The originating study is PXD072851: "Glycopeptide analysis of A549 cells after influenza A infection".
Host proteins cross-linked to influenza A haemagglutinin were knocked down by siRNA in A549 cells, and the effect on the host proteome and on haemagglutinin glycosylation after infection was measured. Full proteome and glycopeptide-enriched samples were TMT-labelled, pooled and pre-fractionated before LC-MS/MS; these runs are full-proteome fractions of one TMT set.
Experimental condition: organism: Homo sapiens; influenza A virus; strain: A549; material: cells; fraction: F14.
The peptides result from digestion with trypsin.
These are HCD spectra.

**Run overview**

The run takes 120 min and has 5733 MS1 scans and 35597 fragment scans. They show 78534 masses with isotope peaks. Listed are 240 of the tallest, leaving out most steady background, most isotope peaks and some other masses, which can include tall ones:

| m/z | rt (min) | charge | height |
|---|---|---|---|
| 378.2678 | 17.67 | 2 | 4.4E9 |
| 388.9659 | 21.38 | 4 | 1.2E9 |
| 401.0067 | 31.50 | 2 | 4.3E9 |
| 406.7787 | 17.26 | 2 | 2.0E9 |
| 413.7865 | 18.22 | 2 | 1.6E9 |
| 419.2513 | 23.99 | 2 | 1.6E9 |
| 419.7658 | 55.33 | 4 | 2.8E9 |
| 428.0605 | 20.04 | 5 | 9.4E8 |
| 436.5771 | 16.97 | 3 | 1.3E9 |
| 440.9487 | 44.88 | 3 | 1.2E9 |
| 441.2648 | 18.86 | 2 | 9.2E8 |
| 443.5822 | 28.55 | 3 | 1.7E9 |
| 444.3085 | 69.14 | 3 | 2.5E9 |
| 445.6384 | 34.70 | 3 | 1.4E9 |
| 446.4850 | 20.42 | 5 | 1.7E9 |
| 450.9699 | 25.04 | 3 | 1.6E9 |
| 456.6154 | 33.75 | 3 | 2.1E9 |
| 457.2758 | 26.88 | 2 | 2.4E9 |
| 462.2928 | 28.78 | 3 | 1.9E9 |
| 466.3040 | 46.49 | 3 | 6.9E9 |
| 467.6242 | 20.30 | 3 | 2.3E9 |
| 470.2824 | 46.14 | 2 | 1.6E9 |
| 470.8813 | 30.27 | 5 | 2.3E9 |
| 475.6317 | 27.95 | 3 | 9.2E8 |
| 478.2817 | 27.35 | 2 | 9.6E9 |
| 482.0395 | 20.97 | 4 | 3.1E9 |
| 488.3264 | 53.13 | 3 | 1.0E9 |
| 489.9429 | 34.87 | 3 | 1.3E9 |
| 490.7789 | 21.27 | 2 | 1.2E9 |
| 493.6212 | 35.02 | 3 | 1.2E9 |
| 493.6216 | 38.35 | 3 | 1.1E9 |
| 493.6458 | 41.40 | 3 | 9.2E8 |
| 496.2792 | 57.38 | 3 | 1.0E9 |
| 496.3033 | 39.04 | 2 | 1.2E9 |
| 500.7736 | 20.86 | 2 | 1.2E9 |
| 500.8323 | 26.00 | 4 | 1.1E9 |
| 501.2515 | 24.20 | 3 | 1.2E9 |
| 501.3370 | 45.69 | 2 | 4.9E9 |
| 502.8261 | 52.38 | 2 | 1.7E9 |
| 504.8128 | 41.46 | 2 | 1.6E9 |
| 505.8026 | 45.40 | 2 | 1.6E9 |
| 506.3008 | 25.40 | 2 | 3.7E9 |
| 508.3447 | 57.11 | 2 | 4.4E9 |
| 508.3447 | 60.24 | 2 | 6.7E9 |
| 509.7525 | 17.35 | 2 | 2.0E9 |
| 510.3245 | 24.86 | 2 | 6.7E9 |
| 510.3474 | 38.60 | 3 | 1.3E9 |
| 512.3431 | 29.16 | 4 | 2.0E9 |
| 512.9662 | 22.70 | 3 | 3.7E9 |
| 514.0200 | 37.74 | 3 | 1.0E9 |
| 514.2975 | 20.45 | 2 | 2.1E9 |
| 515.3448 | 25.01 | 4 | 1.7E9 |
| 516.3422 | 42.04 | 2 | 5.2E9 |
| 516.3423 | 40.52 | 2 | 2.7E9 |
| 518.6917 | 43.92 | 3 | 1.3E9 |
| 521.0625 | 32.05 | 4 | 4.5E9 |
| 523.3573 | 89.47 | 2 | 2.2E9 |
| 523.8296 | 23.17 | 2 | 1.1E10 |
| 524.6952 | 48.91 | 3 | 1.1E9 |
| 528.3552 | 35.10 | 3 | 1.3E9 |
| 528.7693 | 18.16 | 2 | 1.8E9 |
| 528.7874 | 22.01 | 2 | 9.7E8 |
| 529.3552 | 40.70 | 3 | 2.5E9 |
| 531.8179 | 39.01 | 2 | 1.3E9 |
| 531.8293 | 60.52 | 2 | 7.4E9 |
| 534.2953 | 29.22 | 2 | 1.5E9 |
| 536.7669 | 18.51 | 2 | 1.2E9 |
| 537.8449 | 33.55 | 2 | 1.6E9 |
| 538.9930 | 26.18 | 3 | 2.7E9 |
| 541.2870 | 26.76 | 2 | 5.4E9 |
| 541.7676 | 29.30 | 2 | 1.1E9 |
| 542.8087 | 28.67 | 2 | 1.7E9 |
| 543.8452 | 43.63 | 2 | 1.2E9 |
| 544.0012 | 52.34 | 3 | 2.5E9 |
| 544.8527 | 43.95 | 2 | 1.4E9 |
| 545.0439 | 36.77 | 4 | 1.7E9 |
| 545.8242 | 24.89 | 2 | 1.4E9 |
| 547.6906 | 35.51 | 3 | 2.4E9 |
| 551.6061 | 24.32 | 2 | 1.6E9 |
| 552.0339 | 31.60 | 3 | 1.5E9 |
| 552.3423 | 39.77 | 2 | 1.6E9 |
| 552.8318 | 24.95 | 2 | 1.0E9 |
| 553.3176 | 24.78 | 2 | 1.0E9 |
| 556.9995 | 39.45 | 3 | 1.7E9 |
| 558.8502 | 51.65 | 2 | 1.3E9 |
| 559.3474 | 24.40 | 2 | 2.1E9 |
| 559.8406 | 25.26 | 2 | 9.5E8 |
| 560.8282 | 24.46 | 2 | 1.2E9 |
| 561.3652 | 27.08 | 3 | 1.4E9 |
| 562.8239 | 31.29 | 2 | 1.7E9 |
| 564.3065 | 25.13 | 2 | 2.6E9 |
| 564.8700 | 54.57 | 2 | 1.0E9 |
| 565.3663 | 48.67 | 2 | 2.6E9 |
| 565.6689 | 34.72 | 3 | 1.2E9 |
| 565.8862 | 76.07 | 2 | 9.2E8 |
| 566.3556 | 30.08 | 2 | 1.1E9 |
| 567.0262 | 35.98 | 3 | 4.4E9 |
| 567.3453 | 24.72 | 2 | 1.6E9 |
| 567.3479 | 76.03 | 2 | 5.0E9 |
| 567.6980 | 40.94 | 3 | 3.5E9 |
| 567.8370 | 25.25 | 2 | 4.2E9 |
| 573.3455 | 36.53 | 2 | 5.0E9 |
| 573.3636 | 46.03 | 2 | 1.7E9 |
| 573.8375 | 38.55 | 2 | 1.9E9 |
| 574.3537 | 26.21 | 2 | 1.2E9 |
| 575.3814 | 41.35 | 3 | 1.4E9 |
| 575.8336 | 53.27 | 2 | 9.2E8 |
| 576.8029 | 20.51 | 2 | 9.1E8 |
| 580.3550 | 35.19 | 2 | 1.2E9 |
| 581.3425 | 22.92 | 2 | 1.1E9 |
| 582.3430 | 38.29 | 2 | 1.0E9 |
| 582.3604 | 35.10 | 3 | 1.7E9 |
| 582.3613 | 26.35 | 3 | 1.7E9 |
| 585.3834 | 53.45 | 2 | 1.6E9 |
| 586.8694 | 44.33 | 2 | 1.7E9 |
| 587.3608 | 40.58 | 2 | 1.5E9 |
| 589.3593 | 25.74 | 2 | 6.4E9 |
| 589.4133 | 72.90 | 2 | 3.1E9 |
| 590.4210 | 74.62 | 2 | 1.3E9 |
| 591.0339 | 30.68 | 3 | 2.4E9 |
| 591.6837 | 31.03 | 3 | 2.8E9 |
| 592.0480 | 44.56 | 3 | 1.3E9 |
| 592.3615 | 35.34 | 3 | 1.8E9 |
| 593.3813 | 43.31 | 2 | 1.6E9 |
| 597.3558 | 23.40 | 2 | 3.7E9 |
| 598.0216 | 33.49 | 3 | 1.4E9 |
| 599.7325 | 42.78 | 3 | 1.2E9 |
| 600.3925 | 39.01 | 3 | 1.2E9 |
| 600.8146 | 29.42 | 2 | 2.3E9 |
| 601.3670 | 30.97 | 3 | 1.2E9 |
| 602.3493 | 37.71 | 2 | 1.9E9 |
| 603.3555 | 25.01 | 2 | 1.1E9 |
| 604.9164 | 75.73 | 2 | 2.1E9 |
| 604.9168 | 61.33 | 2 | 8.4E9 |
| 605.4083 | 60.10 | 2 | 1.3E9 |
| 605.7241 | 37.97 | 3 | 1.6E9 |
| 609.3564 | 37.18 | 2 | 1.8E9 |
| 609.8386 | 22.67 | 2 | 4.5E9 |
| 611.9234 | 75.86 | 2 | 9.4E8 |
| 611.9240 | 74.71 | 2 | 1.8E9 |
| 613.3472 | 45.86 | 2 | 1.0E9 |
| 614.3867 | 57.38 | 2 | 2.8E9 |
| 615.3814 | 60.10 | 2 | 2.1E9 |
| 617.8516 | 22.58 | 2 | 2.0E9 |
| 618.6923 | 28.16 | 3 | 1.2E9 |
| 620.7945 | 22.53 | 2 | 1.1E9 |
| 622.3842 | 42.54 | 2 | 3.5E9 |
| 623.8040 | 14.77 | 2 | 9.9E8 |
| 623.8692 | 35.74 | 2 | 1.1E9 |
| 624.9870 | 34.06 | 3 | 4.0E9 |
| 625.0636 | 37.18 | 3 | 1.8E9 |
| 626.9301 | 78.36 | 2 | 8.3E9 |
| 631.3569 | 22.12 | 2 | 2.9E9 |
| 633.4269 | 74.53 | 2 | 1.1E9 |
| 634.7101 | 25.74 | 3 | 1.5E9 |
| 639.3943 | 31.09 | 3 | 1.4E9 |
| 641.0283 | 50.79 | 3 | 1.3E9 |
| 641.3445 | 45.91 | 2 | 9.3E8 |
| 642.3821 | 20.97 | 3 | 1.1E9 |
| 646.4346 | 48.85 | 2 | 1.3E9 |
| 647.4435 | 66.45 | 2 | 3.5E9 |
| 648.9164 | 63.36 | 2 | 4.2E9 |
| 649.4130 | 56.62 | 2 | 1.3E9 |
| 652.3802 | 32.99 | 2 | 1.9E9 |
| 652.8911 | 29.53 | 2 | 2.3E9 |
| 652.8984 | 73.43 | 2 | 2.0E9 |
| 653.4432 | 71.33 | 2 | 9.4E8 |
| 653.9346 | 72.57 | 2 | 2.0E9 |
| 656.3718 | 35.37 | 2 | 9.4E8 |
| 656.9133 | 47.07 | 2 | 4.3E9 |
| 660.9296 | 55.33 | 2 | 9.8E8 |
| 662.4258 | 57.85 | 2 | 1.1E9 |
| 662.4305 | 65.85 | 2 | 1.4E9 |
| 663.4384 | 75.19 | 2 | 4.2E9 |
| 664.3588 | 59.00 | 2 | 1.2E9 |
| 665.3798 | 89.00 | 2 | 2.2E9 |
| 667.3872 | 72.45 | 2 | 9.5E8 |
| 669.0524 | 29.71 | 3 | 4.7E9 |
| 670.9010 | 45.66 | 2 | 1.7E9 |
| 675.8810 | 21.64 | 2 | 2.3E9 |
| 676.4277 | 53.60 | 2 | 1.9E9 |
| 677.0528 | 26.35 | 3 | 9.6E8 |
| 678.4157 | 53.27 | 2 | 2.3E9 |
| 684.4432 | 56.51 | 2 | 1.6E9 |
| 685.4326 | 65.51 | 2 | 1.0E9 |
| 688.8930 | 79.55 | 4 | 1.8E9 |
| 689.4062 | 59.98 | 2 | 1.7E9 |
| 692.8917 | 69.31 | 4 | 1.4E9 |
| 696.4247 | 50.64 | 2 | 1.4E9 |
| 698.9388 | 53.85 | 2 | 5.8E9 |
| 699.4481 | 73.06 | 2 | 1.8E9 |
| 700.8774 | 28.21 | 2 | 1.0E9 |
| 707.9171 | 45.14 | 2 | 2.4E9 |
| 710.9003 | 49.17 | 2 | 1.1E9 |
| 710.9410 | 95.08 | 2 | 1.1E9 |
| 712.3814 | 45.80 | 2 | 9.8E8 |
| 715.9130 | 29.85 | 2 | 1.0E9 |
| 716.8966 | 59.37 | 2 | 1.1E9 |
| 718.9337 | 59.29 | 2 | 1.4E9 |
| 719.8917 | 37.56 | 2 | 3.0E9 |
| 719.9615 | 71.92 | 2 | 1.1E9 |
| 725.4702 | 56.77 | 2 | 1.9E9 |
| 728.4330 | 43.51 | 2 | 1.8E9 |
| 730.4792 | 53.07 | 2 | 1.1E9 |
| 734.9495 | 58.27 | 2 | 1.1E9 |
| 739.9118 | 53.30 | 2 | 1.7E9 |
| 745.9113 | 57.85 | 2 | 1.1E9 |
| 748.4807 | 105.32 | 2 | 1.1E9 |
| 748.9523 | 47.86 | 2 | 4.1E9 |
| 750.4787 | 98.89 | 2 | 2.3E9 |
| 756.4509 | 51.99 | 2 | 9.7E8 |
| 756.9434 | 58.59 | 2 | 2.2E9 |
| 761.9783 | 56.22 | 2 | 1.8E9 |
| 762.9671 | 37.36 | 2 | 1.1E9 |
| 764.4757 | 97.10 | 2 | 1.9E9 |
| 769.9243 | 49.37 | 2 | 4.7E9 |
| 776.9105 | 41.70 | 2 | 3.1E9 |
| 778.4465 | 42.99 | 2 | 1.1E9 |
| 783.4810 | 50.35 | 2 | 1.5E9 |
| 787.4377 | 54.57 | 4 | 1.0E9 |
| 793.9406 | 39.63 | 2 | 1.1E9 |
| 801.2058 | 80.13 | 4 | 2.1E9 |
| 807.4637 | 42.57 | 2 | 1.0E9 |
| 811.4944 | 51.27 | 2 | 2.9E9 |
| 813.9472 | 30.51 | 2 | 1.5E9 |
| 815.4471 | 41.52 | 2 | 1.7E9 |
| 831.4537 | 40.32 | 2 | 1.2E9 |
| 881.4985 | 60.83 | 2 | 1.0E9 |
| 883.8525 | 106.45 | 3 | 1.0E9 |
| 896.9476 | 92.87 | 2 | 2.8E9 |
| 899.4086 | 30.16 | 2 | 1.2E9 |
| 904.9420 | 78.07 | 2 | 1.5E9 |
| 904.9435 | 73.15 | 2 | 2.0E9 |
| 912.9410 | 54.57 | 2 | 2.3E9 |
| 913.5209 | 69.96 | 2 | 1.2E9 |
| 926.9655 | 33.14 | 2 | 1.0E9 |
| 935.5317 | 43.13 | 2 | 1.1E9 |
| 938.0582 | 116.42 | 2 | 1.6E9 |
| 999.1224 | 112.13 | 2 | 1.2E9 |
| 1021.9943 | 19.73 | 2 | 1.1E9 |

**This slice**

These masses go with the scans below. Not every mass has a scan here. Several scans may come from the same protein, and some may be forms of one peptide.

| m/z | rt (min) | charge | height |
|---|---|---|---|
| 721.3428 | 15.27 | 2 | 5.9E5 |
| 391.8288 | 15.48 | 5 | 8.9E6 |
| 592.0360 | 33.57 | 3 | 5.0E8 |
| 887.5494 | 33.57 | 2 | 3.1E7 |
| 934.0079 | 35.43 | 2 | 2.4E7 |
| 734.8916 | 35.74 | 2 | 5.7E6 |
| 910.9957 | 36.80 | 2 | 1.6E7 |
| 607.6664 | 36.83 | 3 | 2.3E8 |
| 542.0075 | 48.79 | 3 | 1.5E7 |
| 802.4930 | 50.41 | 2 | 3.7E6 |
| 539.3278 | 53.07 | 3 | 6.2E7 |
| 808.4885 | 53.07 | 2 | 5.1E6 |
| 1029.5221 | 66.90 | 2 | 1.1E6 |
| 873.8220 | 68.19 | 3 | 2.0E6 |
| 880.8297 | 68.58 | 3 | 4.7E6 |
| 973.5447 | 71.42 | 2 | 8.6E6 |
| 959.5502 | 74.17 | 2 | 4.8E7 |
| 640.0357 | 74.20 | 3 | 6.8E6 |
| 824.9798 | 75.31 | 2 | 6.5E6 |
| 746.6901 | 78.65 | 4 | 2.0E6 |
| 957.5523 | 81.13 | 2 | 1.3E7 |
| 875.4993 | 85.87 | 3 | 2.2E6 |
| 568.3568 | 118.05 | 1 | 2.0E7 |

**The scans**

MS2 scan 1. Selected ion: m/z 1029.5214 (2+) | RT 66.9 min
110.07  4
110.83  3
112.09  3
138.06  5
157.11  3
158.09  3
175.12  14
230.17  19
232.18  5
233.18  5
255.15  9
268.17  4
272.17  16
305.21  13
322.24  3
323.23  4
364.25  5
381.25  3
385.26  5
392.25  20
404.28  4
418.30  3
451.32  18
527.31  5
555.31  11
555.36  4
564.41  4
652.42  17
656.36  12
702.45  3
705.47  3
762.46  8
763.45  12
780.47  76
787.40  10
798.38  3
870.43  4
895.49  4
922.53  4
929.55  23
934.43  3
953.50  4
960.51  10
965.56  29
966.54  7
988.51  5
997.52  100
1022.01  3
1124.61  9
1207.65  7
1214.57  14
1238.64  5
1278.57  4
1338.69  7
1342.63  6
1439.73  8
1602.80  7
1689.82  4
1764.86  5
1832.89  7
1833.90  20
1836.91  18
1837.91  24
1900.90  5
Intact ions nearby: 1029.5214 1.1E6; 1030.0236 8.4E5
Matched peaks: precursor-CH4SO²⁺ = 997.52, y7 = 780.47, b1 = 392.25, y6 = 652.42, y2 = 272.17, b9-CH4SO = 1214.57, y1 = 175.12, tag ion = 305.21, y7-NH3 = 763.45, b3 = 656.36, b2 = 555.31, b4 = 787.40, y11 = 1124.61, y2-NH3 = 255.15, y14-CH4SO = 1439.73, y13-CH4SO = 1338.69, y15-CH4SO = 1602.80, y12-CH4SO = 1207.65, y9 = 966.54, b10-CH4SO = 1342.63, a1 = 364.25, a2 = 527.31, y3 = 385.26, b5-CH4SO = 870.43, b9 = 1278.57, internal PGL = 268.17, y5 = 555.36, y8 = 895.49, b5 = 934.43, y1-NH3 = 158.09, y1-H2O = 157.11, imm(R-NH3) = 112.09, internal PGLI = 381.25
Proposed peptide: [+304.2071]-SYTMM[+15.9949]GTADQPGLIPR, probability 98%
From: Kinesin-like protein KIF13B (KIF13B, Q9NQT8)

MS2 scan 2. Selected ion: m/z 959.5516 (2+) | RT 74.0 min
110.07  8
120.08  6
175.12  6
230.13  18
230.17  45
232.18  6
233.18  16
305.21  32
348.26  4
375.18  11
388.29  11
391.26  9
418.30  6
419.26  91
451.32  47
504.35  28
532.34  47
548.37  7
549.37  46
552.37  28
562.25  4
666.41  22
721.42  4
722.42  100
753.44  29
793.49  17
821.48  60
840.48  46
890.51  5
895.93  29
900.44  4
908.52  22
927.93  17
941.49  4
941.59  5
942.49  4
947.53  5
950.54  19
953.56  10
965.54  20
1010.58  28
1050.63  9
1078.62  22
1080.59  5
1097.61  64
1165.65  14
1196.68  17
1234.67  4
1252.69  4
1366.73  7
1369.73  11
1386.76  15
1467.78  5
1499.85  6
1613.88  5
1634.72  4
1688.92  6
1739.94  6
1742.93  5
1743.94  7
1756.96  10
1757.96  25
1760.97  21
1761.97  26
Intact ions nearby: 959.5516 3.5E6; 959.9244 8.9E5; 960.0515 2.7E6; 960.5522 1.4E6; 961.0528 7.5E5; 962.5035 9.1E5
Matched peaks: b3 = 722.42, b1 = 419.26, y8 = 1097.61, b4 = 821.48, y1 = 451.32, b2 = 532.34, y5 = 840.48, tag ion = 305.21, y4 = 753.44, y2 = 552.37, y7 = 1010.58, a2 = 504.35, b7 = 1078.62, b5 = 908.52, y3 = 666.41, b6 = 965.54, precursor-H2O²⁺ = 950.54, a4 = 793.49, y9 = 1196.68, y10 = 1386.76, b8 = 1165.65, y10-NH3 = 1369.73, y6 = 953.56, a1 = 391.26, a7 = 1050.63, b10 = 1366.73, y11 = 1499.85, b5-H2O = 890.51, y8-NH3 = 1080.59, b11 = 1467.78, b6-H2O = 947.53, b9-H2O = 1234.67, b9 = 1252.69
Proposed peptide: [+304.2071]-NIW[+3.9949]VSGLSSNTK[+304.2071], probability 90%
From: SAFB-like transcription modulator (SLTM, Q9NWH9)

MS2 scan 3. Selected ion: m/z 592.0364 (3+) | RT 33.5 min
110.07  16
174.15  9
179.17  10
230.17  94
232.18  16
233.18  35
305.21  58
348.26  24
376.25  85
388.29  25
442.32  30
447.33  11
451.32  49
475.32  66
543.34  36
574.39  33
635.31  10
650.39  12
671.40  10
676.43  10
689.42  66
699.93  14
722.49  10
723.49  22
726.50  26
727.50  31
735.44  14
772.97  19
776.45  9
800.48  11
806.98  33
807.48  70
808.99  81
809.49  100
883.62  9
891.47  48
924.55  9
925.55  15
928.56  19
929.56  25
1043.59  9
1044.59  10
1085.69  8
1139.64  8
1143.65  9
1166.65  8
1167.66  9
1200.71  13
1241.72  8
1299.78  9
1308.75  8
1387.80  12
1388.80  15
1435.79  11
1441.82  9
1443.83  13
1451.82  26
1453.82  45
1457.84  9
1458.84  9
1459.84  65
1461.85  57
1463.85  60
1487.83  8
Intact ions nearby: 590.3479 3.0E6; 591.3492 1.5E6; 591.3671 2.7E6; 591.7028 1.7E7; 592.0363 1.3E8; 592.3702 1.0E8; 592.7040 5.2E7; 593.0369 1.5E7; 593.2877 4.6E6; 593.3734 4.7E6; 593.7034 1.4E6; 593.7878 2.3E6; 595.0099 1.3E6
Matched peaks: b1 = 376.25, b2 = 475.32, b4 = 689.42, tag ion = 305.21, y1 = 451.32, b6 = 891.47, y4²⁺ = 543.34, b3 = 574.39, y2²⁺ = 442.32, a1 = 348.26, y7²⁺ = 699.93, y5 = 1200.71, y6²⁺ = 650.39, a2 = 447.33, b4-H2O = 671.40, y2 = 883.62, b5 = 776.45, y6 = 1299.78, y4 = 1085.69
Proposed peptide: [+304.2071]-AVVDSDK[+304.2071]K[+304.2071], probability 99%
From: Probable ATP-dependent RNA helicase DDX46 (DDX46, Q7L014)

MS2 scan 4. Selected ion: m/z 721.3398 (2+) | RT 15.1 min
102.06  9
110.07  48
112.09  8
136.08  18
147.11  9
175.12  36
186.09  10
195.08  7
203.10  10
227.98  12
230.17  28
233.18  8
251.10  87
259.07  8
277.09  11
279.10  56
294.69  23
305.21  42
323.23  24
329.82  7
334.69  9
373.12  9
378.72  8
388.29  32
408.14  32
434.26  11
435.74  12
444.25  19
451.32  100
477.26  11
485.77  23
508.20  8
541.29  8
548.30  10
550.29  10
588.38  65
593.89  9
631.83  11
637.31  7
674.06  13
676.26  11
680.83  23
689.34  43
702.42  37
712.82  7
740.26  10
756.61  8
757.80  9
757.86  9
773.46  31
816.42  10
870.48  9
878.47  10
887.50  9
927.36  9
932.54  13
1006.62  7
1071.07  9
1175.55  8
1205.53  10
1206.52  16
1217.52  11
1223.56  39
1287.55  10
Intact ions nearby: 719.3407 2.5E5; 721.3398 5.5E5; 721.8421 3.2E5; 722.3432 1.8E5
Matched peaks: y1 = 451.32, a2 = 251.10, y2 = 588.38, b2 = 279.10, imm(H) = 110.07, precursor-CH4SO²⁺ = 689.34, tag ion = 305.21, y3 = 702.42, b3 = 408.14, y4 = 773.46, y5²⁺ = 444.25, imm(Y) = 136.08, y5-NH3²⁺ = 435.74, internal EM[+15.9949] = 277.09, b6-CH4SO = 676.26, b6 = 740.26, internal NA = 186.09, b8-CH4SO = 927.36, y5 = 887.50, imm(E) = 102.06, y5-NH3 = 870.48, internal EM[+15.9949]-H2O = 259.07, y4-NH3²⁺ = 378.72, precursor-NH3²⁺ = 712.82
Proposed peptide: DYEM[+15.9949]NANHK[+304.2071], probability 99%
From: SAFB-like transcription modulator (SLTM, Q9NWH9)

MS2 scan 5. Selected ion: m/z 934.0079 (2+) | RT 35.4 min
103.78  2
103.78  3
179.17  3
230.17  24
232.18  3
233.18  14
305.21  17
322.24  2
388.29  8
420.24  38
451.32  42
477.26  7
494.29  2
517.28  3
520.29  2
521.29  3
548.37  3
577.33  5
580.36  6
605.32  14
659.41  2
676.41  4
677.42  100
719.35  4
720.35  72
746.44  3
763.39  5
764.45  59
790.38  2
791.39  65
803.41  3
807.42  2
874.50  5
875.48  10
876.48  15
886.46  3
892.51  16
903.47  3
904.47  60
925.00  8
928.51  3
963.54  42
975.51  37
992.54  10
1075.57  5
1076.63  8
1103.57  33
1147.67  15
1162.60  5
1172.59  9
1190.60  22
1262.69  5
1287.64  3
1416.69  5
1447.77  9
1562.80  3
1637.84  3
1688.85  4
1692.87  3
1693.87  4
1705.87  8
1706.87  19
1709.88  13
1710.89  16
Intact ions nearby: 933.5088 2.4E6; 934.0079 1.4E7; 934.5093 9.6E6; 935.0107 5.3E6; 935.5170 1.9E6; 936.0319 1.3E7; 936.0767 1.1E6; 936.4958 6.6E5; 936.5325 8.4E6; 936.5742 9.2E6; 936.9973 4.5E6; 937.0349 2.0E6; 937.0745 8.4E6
Matched peaks: y3 = 677.42, b4 = 720.35, b5 = 791.39, b6 = 904.47, y4 = 764.45, y6 = 963.54, y1 = 451.32, b1 = 420.24, b7 = 975.51, b8 = 1103.57, b9 = 1190.60, tag ion = 305.21, y5 = 892.51, y8 = 1147.67, a6 = 876.48, b3 = 605.32, y5-NH3 = 875.48, b9-H2O = 1172.59, y11 = 1447.77, y7 = 1076.63, precursor-H2O²⁺ = 925.00, b2 = 477.26, y2 = 580.36, a3 = 577.33, a5 = 763.39, a8 = 1075.57, y9 = 1262.69, b11 = 1416.69, a9 = 1162.60, y5-H2O = 874.50, y4-H2O = 746.44, b6-H2O = 886.46, y3-H2O = 659.41
Proposed peptide: [+304.2071]-DGQDAIAQSPEK[+304.2071], probability 99%
From: SAFB-like transcription modulator (SLTM, Q9NWH9)

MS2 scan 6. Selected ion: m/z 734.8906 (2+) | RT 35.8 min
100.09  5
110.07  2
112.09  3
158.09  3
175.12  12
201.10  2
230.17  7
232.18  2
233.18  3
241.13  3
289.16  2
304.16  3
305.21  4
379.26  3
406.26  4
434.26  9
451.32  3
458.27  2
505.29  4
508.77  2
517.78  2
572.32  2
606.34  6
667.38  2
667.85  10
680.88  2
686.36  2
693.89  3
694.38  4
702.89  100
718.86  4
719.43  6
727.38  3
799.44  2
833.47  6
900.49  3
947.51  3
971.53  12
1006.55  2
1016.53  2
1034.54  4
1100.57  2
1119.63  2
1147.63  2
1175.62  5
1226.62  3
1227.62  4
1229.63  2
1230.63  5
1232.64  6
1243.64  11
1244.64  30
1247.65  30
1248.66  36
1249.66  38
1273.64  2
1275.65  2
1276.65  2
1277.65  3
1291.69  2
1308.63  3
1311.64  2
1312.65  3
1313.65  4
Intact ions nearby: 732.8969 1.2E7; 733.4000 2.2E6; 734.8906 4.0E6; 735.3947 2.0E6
Matched peaks: precursor-CH4SO²⁺ = 702.89, y1 = 175.12, y9-CH4SO = 971.53, b1 = 434.26, b5 = 833.47, b3 = 606.34, b4 = 719.43, tag ion = 305.21, b7 = 1034.54, b2 = 505.29, a1 = 406.26, y8-CH4SO = 900.49, b9-H2O isotope = 1277.65, b6 = 947.51, imm(R-NH3) = 112.09, y1-NH3 = 158.09, b9-H2O = 1276.65, y7-CH4SO = 799.44, b7-H2O = 1016.53, y6-CH4SO = 686.36, a7 = 1006.55, y4-CH4SO = 458.27, b8 = 1147.63, y5-CH4SO = 572.32, a8 = 1119.63
Proposed peptide: [+304.2071]-EATLNNSLM[+15.9949]R, probability 90%
From: Kinesin-like protein KIF13B (KIF13B, Q9NQT8)

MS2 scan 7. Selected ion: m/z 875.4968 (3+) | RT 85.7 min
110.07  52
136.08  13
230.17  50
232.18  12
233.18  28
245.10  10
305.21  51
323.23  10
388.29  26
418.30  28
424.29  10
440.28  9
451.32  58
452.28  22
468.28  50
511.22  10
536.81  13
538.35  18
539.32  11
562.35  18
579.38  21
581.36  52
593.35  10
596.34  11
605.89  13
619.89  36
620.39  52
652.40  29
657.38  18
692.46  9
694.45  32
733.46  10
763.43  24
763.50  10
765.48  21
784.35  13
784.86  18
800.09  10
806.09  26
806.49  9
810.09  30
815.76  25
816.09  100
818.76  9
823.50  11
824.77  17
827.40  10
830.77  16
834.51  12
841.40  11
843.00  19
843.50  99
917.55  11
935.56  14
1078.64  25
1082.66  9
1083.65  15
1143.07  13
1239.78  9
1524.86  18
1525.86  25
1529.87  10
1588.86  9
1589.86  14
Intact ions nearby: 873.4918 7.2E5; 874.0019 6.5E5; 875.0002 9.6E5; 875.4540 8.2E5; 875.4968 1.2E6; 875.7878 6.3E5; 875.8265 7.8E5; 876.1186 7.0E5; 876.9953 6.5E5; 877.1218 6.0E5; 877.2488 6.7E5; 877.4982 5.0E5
Matched peaks: y1 = 451.32, imm(H) = 110.07, tag ion = 305.21, y2 = 579.38, y2-NH3 = 562.35, b9²⁺ = 657.38, b6 = 935.56, imm(Y) = 136.08, b7²⁺ = 536.81, b5 = 834.51, b6-H2O = 917.55, b8²⁺ = 593.35, b4 = 733.46, y4 = 763.50, y3 = 692.46
Proposed peptide: [+304.2071]-MAIITTHLQYQQEAIQK[+304.2071], probability 99%
From: BLOC-1-related complex subunit 7 (BORCS7, Q96B45)

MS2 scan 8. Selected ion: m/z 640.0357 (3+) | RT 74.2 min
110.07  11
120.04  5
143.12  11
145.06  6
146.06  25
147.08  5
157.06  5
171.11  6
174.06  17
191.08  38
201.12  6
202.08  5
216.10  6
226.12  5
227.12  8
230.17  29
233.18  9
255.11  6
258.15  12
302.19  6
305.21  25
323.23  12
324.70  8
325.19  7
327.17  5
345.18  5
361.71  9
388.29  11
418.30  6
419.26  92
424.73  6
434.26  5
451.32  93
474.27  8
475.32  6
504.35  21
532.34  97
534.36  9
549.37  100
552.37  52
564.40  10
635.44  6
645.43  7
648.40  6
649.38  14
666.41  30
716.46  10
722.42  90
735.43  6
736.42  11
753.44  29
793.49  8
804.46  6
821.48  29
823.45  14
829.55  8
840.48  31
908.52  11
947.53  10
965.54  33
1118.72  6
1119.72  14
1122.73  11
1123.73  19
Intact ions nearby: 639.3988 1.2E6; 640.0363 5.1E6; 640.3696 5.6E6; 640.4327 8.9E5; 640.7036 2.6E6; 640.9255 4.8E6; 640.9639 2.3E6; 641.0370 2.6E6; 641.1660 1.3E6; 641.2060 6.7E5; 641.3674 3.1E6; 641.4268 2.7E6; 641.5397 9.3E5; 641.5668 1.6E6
The same neutral mass as scan 2, at another charge and at about the same time. Recurring here: scan 2's b4, b5, b6, y1, y2, y3, y4 and y5.
Matched peaks: b2 = 532.34, y1 = 451.32, b1 = 419.26, b3 = 722.42, y2 = 552.37, b6 = 965.54, y5 = 840.48, y3 = 666.41, b4 = 821.48, y4 = 753.44, tag ion = 305.21, a2 = 504.35, y5-NH3 = 823.45, y3-NH3 = 649.38, internal SGL = 258.15, b5 = 908.52, y4-NH3 = 736.42, internal GL-CO = 143.12, b6-H2O = 947.53, y2-H2O = 534.36, y3-H2O²⁺ = 324.70, a4 = 793.49, y3-NH3²⁺ = 325.19, y4-H2O = 735.43, y3-H2O = 648.40, internal GL = 171.11, internal LS = 201.12, b4-NH3 = 804.46, internal NT = 216.10, internal SG = 145.06, internal SN = 202.08, internal SGLS = 345.18
Proposed peptide: [+304.2071]-NIW[+3.9949]VSGLSSNTK[+304.2071], probability 90%
From: SAFB-like transcription modulator (SLTM, Q9NWH9)

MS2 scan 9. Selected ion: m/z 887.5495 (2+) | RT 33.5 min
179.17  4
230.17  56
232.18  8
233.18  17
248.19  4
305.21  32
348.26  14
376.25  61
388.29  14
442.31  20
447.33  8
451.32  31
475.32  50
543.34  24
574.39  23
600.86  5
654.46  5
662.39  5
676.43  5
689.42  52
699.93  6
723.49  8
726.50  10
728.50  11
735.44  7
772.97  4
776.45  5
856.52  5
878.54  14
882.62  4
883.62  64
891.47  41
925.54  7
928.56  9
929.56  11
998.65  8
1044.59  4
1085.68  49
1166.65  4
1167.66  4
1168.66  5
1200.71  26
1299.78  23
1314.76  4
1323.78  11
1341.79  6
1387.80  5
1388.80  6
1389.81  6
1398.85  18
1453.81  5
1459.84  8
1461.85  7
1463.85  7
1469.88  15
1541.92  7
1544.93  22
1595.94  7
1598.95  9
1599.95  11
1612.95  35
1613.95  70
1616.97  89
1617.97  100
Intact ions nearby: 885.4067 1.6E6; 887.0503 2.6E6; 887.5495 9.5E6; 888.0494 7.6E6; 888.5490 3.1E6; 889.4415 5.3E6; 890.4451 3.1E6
The same neutral mass as scan 3, in a different charge state and at about the same time. Recurring here: that scan's b6, y1, y2, y4, y4²⁺, y5, y6 and y7²⁺.
Matched peaks: y2 = 883.62, b1 = 376.25, b4 = 689.42, b2 = 475.32, y4 = 1085.68, b6 = 891.47, tag ion = 305.21, y1 = 451.32, y5 = 1200.71, y4²⁺ = 543.34, y6 = 1299.78, b3 = 574.39, y7 = 1398.85, precursor-H2O²⁺ = 878.54, a1 = 348.26, b7 = 1323.78, y3 = 998.65, a2 = 447.33, y7²⁺ = 699.93, y5²⁺ = 600.86, b7²⁺ = 662.39, b5 = 776.45
Proposed peptide: [+304.2071]-AVVDSDK[+304.2071]K[+304.2071], probability 99%
From: Probable ATP-dependent RNA helicase DDX46 (DDX46, Q7L014)

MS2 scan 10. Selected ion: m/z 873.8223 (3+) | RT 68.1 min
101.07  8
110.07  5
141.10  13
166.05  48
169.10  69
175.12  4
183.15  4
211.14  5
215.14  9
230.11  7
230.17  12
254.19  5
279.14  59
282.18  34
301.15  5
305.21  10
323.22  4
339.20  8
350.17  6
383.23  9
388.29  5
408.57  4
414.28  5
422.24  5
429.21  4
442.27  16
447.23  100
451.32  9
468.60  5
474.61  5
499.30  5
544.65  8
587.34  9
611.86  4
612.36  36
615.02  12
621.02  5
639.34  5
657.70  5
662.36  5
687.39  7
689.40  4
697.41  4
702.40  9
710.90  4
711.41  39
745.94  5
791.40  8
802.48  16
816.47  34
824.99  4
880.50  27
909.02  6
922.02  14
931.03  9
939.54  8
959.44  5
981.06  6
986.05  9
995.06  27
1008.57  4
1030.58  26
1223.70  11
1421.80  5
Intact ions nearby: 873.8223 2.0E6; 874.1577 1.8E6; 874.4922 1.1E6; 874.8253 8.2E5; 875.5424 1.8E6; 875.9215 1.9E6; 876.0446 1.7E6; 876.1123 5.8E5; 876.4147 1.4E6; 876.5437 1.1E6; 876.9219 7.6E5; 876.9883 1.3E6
Matched peaks: y4 = 447.23, internal PA = 169.10, y2 = 279.14, y1 = 166.05, b7²⁺ = 711.41, b5²⁺ = 612.36, b9²⁺ = 816.47, internal AIP = 282.18, b10²⁺ = 880.50, b12²⁺ = 995.06, b13²⁺ = 1030.58, b1 = 442.27, b11-H2O²⁺ = 922.02, internal PA-CO = 141.10, b5 = 1223.70, tag ion = 305.21, b7-H2O²⁺ = 702.40, b11²⁺ = 931.03, y4-CH4SO = 383.23, b12-H2O²⁺ = 986.05, y2-CH4SO = 215.14, b4 = 791.40, imm(Q) = 101.07, internal PIQ = 339.20, internal QT = 230.11, y3 = 350.17, b7 = 1421.80, internal TQA = 301.15, b3 = 662.36, imm(H) = 110.07, internal PIQTQA = 639.34, a1 = 414.28, b2 = 499.30, internal PI = 211.14, y4-H2O = 429.21, internal PI-CO = 183.15
Proposed peptide: [+304.2071]-HGYEK[+304.2071]PTPIQTQAIPAIM[+15.9949], probability 99%
From: Probable ATP-dependent RNA helicase DDX46 (DDX46, Q7L014)

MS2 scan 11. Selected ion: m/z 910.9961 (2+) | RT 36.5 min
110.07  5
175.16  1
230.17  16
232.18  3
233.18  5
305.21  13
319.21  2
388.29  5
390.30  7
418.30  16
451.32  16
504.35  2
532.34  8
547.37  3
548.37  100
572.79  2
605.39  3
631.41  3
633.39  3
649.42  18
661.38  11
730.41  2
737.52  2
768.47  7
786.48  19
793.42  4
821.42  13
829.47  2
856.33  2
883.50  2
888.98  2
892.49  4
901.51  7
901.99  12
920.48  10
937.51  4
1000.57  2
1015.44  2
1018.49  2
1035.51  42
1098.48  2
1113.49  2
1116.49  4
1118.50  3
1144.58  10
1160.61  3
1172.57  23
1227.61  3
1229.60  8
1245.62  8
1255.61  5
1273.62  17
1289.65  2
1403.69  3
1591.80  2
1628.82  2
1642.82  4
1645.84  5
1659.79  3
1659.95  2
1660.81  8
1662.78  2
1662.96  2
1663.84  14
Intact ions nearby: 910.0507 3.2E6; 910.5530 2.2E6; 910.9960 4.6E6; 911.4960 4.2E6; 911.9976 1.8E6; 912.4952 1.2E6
Matched peaks: y2 = 548.37, b6 = 1035.51, b7 = 1172.57, y4 = 786.48, y3 = 649.42, b8 = 1273.62, y1 = 451.32, b1 = 418.30, b4 = 821.42, tag ion = 305.21, precursor-H2O²⁺ = 901.99, b3 = 661.38, a7 = 1144.58, b5 = 920.48, b2 = 532.34, a8 = 1245.62, a1 = 390.30, y4-H2O = 768.47, y5 = 901.51, b8-H2O = 1255.61, imm(H) = 110.07, a4 = 793.42, a5 = 892.49, y9 = 1403.69, y7 = 1160.61, a3 = 633.39, y3-H2O = 631.41, y6 = 1000.57, y5-H2O = 883.50, a2 = 504.35, b6-NH3 = 1018.49, y8 = 1289.65
Proposed peptide: [+304.2071]-LNEC[+57.0215]VDHTPK[+304.2071], probability 99%
From: Glutathione S-transferase omega-1 (GSTO1, P78417)

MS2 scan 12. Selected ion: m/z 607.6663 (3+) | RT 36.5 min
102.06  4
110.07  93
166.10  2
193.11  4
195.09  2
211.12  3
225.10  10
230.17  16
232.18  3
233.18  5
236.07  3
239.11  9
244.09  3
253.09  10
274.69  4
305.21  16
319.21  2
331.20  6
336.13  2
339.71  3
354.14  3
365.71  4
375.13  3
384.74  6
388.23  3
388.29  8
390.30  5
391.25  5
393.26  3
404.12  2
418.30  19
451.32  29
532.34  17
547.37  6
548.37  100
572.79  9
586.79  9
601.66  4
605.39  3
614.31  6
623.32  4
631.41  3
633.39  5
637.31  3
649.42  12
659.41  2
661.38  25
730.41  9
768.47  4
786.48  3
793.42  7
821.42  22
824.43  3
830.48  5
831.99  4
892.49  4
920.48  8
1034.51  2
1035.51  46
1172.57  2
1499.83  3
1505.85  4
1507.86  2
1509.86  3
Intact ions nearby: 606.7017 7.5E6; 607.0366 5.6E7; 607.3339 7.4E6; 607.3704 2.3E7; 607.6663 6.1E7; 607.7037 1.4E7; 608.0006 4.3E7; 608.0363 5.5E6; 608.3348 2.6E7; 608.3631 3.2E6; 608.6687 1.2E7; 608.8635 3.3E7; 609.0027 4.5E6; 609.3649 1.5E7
The same neutral mass as scan 11, at another charge and at about the same time. Shared peaks include scan 11's b4, b5, b6, b7, y1, y2, y3 and y4.
Matched peaks: y2 = 548.37, imm(H) = 110.07, b6 = 1035.51, y1 = 451.32, b3 = 661.38, b4 = 821.42, b1 = 418.30, b2 = 532.34, tag ion = 305.21, y3 = 649.42, internal DH-CO = 225.10, internal DH = 253.09, b7²⁺ = 586.79, internal HT = 239.11, b5 = 920.48, a4 = 793.42, y4-H2O²⁺ = 384.74, a3 = 633.39, a1 = 390.30, y2²⁺ = 274.69, a5 = 892.49, imm(E) = 102.06, y4-H2O = 768.47, precursor-H2O³⁺ = 601.66, y3-H2O = 631.41, internal C[+57.0215]VD = 375.13, internal DHT = 354.14, internal NE = 244.09, b8²⁺ = 637.31, internal HT-CO = 211.12, y4 = 786.48, b7 = 1172.57, internal NEC[+57.0215] = 404.12, internal DHT-H2O = 336.13
Proposed peptide: [+304.2071]-LNEC[+57.0215]VDHTPK[+304.2071], probability 99%
From: Glutathione S-transferase omega-1 (GSTO1, P78417)

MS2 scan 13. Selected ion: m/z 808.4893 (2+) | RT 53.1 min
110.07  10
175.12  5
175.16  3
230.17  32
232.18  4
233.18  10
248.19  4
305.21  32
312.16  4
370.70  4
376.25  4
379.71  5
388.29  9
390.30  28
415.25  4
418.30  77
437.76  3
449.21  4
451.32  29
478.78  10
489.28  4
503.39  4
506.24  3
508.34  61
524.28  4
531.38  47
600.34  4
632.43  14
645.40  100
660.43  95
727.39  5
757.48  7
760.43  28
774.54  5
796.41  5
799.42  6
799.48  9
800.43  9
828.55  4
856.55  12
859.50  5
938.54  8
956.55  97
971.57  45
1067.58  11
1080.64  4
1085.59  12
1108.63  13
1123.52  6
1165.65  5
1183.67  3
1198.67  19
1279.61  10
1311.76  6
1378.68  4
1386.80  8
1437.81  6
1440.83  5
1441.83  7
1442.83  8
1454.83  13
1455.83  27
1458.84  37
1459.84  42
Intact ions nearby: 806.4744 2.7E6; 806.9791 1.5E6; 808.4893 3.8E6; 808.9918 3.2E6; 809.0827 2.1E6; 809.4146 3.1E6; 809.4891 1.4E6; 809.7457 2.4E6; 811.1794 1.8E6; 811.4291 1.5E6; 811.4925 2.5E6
Matched peaks: y3 = 645.40, y6 = 956.55, b3 = 660.43, b1 = 418.30, y2 = 508.34, b2 = 531.38, b6 = 971.57, tag ion = 305.21, y1 = 451.32, y4 = 760.43, a1 = 390.30, y8 = 1198.67, a3 = 632.43, b7 = 1108.63, b5 = 856.55, y7 = 1085.59, y7-H2O = 1067.58, y6²⁺ = 478.78, imm(H) = 110.07, precursor-H2O²⁺ = 799.48, y6-H2O = 938.54, b4 = 757.48, y5 = 859.50, b8 = 1165.65, internal PVDH = 449.21, a7 = 1080.64, a2 = 503.39, internal PVD = 312.16, a5 = 828.55, internal PVDHG = 506.24
Proposed peptide: [+304.2071]-LLEPVDHGK[+304.2071], probability 99%
From: Probable ATP-dependent RNA helicase DDX46 (DDX46, Q7L014)

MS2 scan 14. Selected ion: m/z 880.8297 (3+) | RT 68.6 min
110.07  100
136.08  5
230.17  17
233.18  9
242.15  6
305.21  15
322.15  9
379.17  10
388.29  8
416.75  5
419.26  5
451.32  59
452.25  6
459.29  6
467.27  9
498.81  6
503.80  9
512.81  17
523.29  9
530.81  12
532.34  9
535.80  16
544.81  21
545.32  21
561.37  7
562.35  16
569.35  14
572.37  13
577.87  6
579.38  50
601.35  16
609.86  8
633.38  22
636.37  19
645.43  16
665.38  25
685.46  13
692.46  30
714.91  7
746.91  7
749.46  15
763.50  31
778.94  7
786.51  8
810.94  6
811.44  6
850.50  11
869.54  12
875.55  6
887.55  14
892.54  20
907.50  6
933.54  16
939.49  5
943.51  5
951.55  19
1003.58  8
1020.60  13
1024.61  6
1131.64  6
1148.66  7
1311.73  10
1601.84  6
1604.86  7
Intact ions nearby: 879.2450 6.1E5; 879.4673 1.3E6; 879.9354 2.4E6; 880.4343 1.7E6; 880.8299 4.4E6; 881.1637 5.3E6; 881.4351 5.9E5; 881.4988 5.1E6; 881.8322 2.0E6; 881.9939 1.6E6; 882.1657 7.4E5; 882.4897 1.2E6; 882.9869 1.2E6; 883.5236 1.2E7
Relative to scan 7, the neutral mass is about 16.00 Da heavier. Recurring here: scan 7's y1, y2, y3 and y4. Shifted by that mass, divided by the ion's charge: that scan's b4 to 749.46, b5 to 850.50, b6 to 951.55, b7²⁺ to 544.81, b8²⁺ to 601.35.
Matched peaks: imm(H) = 110.07, y1 = 451.32, y2 = 579.38, y4 = 763.50, y3 = 692.46, b9²⁺ = 665.38, b7²⁺ isotope = 545.32, b7²⁺ = 544.81, y5 = 892.54, b3 = 636.37, b6 = 951.55, b7-H2O²⁺ = 535.80, b6-H2O = 933.54, b8²⁺ = 601.35, y2-NH3 = 562.35, tag ion = 305.21, b4 = 749.46, b6-CH4SO = 887.55, b3-CH4SO = 572.37, y6 = 1020.60, b4-CH4SO = 685.46, b5 = 850.50, y8 = 1311.73, b2 = 523.29, y6-NH3 = 1003.58, b5-CH4SO = 786.51, y7 = 1148.66, b10²⁺ = 746.91, y2-H2O = 561.37, internal LQ = 242.15, b1 = 452.25, y7-NH3 = 1131.64, b11²⁺ isotope = 811.44, b2-CH4SO = 459.29, b7-CH4SO = 1024.61, b11²⁺ = 810.94, imm(Y) = 136.08, b13²⁺ = 939.49
Proposed peptide: [+304.2071]-M[+15.9949]AIITTHLQYQQEAIQK[+304.2071], probability 99%
From: BLOC-1-related complex subunit 7 (BORCS7, Q96B45)

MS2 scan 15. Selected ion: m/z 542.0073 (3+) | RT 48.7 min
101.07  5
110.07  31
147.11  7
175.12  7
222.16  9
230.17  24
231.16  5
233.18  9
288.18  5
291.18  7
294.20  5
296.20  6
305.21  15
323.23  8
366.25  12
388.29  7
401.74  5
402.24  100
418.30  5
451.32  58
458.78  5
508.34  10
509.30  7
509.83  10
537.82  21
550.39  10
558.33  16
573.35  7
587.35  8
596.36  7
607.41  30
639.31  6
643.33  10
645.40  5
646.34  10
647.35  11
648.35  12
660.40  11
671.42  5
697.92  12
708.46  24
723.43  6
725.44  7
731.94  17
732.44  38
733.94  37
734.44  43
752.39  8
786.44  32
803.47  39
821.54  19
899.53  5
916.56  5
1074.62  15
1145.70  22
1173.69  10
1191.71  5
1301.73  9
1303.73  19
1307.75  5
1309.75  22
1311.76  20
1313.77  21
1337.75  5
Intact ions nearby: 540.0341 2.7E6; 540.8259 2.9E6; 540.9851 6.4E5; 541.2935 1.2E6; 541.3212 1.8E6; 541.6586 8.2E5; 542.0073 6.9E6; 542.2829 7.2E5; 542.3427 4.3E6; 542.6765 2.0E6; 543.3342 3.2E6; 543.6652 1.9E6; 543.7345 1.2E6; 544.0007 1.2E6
Matched peaks: b4²⁺ = 402.24, y1 = 451.32, b4 = 803.47, b4-NH3 = 786.44, y3 = 607.41, y4 = 708.46, a8 = 1145.70, b7²⁺ = 537.82, y5 = 821.54, b2-NH3 = 558.33, tag ion = 305.21, b7 = 1074.62, y2 = 550.39, b8 = 1173.69, b8²⁺ = 587.35, b6²⁺ = 509.30, b3-NH3 = 671.42, b1²⁺ = 231.16, b5-NH3 = 899.53, b5 = 916.56, b2²⁺ = 288.18, b5²⁺ = 458.78
Proposed peptide: [+304.2071]-RNLDITGVK[+304.2071], probability 99%
From: SAFB-like transcription modulator (SLTM, Q9NWH9)

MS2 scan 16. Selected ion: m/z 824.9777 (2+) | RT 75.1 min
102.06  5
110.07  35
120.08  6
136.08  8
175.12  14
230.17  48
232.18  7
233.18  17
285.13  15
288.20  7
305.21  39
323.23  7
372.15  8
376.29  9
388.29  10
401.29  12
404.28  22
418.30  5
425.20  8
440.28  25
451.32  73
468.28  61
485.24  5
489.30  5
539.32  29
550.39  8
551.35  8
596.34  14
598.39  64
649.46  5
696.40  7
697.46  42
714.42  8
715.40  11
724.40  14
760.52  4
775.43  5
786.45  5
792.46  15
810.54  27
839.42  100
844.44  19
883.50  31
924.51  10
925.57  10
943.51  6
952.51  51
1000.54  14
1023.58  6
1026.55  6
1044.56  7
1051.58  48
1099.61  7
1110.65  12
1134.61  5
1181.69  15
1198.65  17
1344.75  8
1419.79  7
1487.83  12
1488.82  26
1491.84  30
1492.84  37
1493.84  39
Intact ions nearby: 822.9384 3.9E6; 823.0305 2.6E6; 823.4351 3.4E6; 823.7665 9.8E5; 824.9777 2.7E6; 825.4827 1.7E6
Matched peaks: b5 = 839.42, y1 = 451.32, y2 = 598.39, b1 = 468.28, b6 = 952.51, b7 = 1051.58, y3 = 697.46, tag ion = 305.21, b2 = 539.32, y4 = 810.54, a1 = 440.28, b8 = 1198.65, y8 = 1181.69, b4 = 724.40, b3 = 596.34, y7 = 1110.65, y5 = 925.57, a6 = 924.51, internal AGQD = 372.15, imm(Y) = 136.08, a4 = 696.40, a7 = 1023.58, imm(F) = 120.08
Proposed peptide: [+304.2071]-YAGQDIVFK[+304.2071], probability 90%
From: Kinesin-like protein KIF13B (KIF13B, Q9NQT8)
Probably mixed in: [+304.2071]-VFYTGQVVK[+304.2071] (2+, m/z 825.00): y2 = 550.39, b2 = 551.35, y3 = 649.46, b3 = 714.42, b6 = 1000.54, b7 = 1099.61

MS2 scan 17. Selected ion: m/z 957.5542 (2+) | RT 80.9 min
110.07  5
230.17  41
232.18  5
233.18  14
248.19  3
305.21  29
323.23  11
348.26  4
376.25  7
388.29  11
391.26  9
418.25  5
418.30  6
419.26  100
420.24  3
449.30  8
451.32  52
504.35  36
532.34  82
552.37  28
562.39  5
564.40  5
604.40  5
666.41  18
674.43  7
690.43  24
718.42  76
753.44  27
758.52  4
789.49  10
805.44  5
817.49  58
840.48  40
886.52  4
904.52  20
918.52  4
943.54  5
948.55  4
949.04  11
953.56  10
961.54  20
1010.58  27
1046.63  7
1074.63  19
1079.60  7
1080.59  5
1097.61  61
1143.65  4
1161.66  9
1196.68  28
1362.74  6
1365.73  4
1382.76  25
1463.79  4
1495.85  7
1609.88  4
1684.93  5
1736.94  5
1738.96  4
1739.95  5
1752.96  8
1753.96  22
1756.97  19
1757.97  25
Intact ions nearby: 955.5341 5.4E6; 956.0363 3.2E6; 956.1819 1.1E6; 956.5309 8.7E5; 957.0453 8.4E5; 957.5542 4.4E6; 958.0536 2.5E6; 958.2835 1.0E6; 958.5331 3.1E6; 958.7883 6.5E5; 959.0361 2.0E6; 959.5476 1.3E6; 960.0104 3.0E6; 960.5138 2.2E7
Compared with scan 8, the neutral mass is about 3.99 Da lighter. Shared peaks include scan 8's b1, b2, y1, y2, y3, y4 and y5. Shifted by that mass: that scan's b3 to 718.42, b4 to 817.49, b5 to 904.52, b6 to 961.54.
Matched peaks: b1 = 419.26, b2 = 532.34, b3 = 718.42, y8 = 1097.61, b4 = 817.49, y1 = 451.32, y5 = 840.48, a2 = 504.35, tag ion = 305.21, y2 = 552.37, y9 = 1196.68, y7 = 1010.58, y4 = 753.44, y10 = 1382.76, a3 = 690.43, b6 = 961.54, b5 = 904.52, b7 = 1074.63, y3 = 666.41, precursor-NH3²⁺ = 949.04, y6 = 953.56, a4 = 789.49, b8 = 1161.66, a1 = 391.26, a7 = 1046.63, y11 = 1495.85, y8-H2O = 1079.60, b10 = 1362.74, y8-NH3 = 1080.59, b6-H2O = 943.54, b11 = 1463.79, b5-H2O = 886.52, precursor-H2O²⁺ = 948.55, y10-NH3 = 1365.73, b8-H2O = 1143.65
Proposed peptide: [+304.2071]-NIWVSGLSSNTK[+304.2071], probability 99%
From: SAFB-like transcription modulator (SLTM, Q9NWH9)

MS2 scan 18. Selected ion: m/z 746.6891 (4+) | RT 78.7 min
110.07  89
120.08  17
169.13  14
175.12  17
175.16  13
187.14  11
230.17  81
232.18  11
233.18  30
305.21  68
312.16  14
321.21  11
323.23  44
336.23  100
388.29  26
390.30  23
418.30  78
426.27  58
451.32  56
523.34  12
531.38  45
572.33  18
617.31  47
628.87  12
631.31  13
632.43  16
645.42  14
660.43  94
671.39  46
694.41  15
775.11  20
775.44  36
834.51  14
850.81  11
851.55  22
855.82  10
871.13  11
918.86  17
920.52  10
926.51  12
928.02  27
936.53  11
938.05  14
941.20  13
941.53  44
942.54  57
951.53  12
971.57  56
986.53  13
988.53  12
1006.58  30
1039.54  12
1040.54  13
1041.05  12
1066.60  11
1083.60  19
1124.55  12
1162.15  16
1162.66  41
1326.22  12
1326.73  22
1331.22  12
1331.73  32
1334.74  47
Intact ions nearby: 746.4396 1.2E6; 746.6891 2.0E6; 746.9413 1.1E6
Matched peaks: b3 = 660.43, imm(H) = 110.07, b1 = 418.30, tag ion = 305.21, y4²⁺ = 426.27, b6 = 971.57, y1 = 451.32, y11³⁺ = 671.39, b2 = 531.38, y14²⁺ isotope = 1162.66, y14³⁺ isotope = 775.44, y11²⁺ = 1006.58, a1 = 390.30, y4 = 851.55, y14³⁺ = 775.11, y6²⁺ = 572.33, imm(F) = 120.08, y14²⁺ = 1162.15, a3 = 632.43, y4-NH3 = 834.51, internal PVD = 312.16, y10²⁺ = 938.05, b13²⁺ = 1066.60, y16³⁺ = 855.82
Proposed peptide: [+304.2071]-LLEPVDHGK[+304.2071]IEYEPFRK[+304.2071] as its M+1 isotope, probability 99%
From: Probable ATP-dependent RNA helicase DDX46 (DDX46, Q7L014)

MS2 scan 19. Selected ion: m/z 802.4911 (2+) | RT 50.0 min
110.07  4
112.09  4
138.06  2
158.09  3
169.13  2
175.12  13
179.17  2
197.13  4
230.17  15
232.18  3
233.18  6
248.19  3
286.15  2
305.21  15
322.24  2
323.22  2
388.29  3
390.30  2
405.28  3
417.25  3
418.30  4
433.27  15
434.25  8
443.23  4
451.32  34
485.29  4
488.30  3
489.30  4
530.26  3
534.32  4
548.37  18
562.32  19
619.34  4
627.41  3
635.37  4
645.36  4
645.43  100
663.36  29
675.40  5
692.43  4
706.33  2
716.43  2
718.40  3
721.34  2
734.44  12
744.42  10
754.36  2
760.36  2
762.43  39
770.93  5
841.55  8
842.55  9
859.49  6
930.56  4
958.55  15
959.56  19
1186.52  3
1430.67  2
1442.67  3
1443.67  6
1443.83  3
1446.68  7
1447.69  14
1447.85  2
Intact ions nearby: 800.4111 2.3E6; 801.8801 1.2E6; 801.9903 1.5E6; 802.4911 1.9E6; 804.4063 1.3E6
Matched peaks: y3 = 645.43, b4 = 762.43, y1 = 451.32, b3 = 663.36, b6 isotope = 959.56, b2 = 562.32, y2 = 548.37, tag ion = 305.21, b1 = 433.27, b6 = 958.55, a4 = 734.44, b4-H2O = 744.42, y5 isotope = 842.55, y5 = 841.55, b5 = 859.49, a6 = 930.56, a3 = 635.37, b3-H2O = 645.36, a2 = 534.32, internal VP = 197.13, a1 = 405.28, y3-H2O = 627.41, internal VP-CO = 169.13
Proposed peptide: [+304.2071]-QETVPVPPK[+304.2071] as its M+1 isotope, probability 99%
From: Methionyl-tRNA formyltransferase, mitochondrial (MTFMT, Q96DP5)

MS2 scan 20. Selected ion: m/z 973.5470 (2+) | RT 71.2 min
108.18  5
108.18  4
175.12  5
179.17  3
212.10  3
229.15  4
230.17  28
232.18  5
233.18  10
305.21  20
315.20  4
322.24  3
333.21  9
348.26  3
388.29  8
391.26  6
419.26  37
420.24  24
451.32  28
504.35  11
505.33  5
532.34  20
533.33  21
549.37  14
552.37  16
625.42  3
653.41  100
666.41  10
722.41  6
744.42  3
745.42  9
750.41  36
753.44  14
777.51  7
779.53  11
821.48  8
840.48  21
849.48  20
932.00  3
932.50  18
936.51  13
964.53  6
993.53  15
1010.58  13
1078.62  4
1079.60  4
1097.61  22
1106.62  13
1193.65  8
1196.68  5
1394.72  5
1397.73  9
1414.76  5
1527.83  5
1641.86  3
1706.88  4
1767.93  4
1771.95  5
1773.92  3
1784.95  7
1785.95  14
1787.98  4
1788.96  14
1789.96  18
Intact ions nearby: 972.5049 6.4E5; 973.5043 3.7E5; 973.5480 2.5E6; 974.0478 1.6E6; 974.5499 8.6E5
Compared with scan 17, the neutral mass is about 31.99 Da heavier. Recurring here: scan 17's y1, y2, y3, y4, y5, y7, y8 and y9. Shifted by that mass: that scan's b3 to 750.41, b4 to 849.48, b5 to 936.51, b6 to 993.53, b7 to 1106.62.
Matched peaks: b1 = 419.26, b3 = 750.41, y1 = 451.32, y8 = 1097.61, y5 = 840.48, b4 = 849.48, tag ion = 305.21, b2 = 532.34, y2 = 552.37, b6 = 993.53, y4 = 753.44, y7 = 1010.58, b7 = 1106.62, b5 = 936.51, a2 = 504.35, y3 = 666.41, y10-NH3 = 1397.73, b8 = 1193.65, a4 = 821.48, a3 = 722.41, a1 = 391.26, y9 = 1196.68, y11 = 1527.83, y10 = 1414.76, b10 = 1394.72, a7 = 1078.62, y8-H2O = 1079.60
Proposed peptide: [+304.2071]-NIW[+31.9898]VSGLSSNTK[+304.2071], probability 90%
From: SAFB-like transcription modulator (SLTM, Q9NWH9)

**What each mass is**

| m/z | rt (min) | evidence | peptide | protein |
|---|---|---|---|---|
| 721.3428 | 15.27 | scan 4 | DYEM[+15.9949]NANHK[+304.2071] | SLTM |
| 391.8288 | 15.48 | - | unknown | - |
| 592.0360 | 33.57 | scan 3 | [+304.2071]-AVVDSDK[+304.2071]K[+304.2071] | DDX46 |
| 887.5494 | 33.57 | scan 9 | [+304.2071]-AVVDSDK[+304.2071]K[+304.2071] | DDX46 |
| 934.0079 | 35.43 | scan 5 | [+304.2071]-DGQDAIAQSPEK[+304.2071] | SLTM |
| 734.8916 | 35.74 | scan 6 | [+304.2071]-EATLNNSLM[+15.9949]R | KIF13B |
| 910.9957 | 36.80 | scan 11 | [+304.2071]-LNEC[+57.0215]VDHTPK[+304.2071] | GSTO1 |
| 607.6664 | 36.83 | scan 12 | [+304.2071]-LNEC[+57.0215]VDHTPK[+304.2071] | GSTO1 |
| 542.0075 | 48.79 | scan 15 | [+304.2071]-RNLDITGVK[+304.2071] | SLTM |
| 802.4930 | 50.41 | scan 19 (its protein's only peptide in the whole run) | [+304.2071]-QETVPVPPK[+304.2071] as its M+1 isotope | MTFMT (rests on one peptide) |
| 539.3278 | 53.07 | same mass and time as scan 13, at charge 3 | [+304.2071]-LLEPVDHGK[+304.2071] | DDX46 |
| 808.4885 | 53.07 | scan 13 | [+304.2071]-LLEPVDHGK[+304.2071] | DDX46 |
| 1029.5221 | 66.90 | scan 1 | [+304.2071]-SYTMM[+15.9949]GTADQPGLIPR | KIF13B |
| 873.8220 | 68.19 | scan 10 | [+304.2071]-HGYEK[+304.2071]PTPIQTQAIPAIM[+15.9949] | DDX46 |
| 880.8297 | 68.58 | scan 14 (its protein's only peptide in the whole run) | [+304.2071]-M[+15.9949]AIITTHLQYQQEAIQK[+304.2071] | BORCS7 (rests on one peptide) |
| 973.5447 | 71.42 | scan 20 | [+304.2071]-NIW[+31.9898]VSGLSSNTK[+304.2071] | SLTM |
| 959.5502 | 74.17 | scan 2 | [+304.2071]-NIW[+3.9949]VSGLSSNTK[+304.2071] | SLTM |
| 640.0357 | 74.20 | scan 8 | [+304.2071]-NIW[+3.9949]VSGLSSNTK[+304.2071] | SLTM |
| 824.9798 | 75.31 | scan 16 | [+304.2071]-YAGQDIVFK[+304.2071] | KIF13B |
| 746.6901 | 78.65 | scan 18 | [+304.2071]-LLEPVDHGK[+304.2071]IEYEPFRK[+304.2071] as its M+1 isotope | DDX46 |
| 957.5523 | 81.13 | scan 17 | [+304.2071]-NIWVSGLSSNTK[+304.2071] | SLTM |
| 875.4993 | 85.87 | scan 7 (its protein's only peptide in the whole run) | [+304.2071]-MAIITTHLQYQQEAIQK[+304.2071] | BORCS7 (rests on one peptide) |
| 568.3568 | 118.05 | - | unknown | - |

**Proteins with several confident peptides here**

- Scans 1, 6 and 16: 3 peptides of Kinesin-like protein KIF13B (KIF13B, Q9NQT8). These scans cover residues 73-81, 110-125 and 676-685 of its 1826 residues.
- Scans 2, 4, 5, 8, 15, 17 and 20: 4 peptides of SAFB-like transcription modulator (SLTM, Q9NWH9). These scans cover residues 37-45, 281-292, 296-304 and 385-396 of its 1034 residues.
- Scans 3, 9, 10, 13 and 18: 4 peptides of Probable ATP-dependent RNA helicase DDX46 (DDX46, Q7L014). These scans cover residues 273-280, 317-333 and 390-407 of its 1031 residues.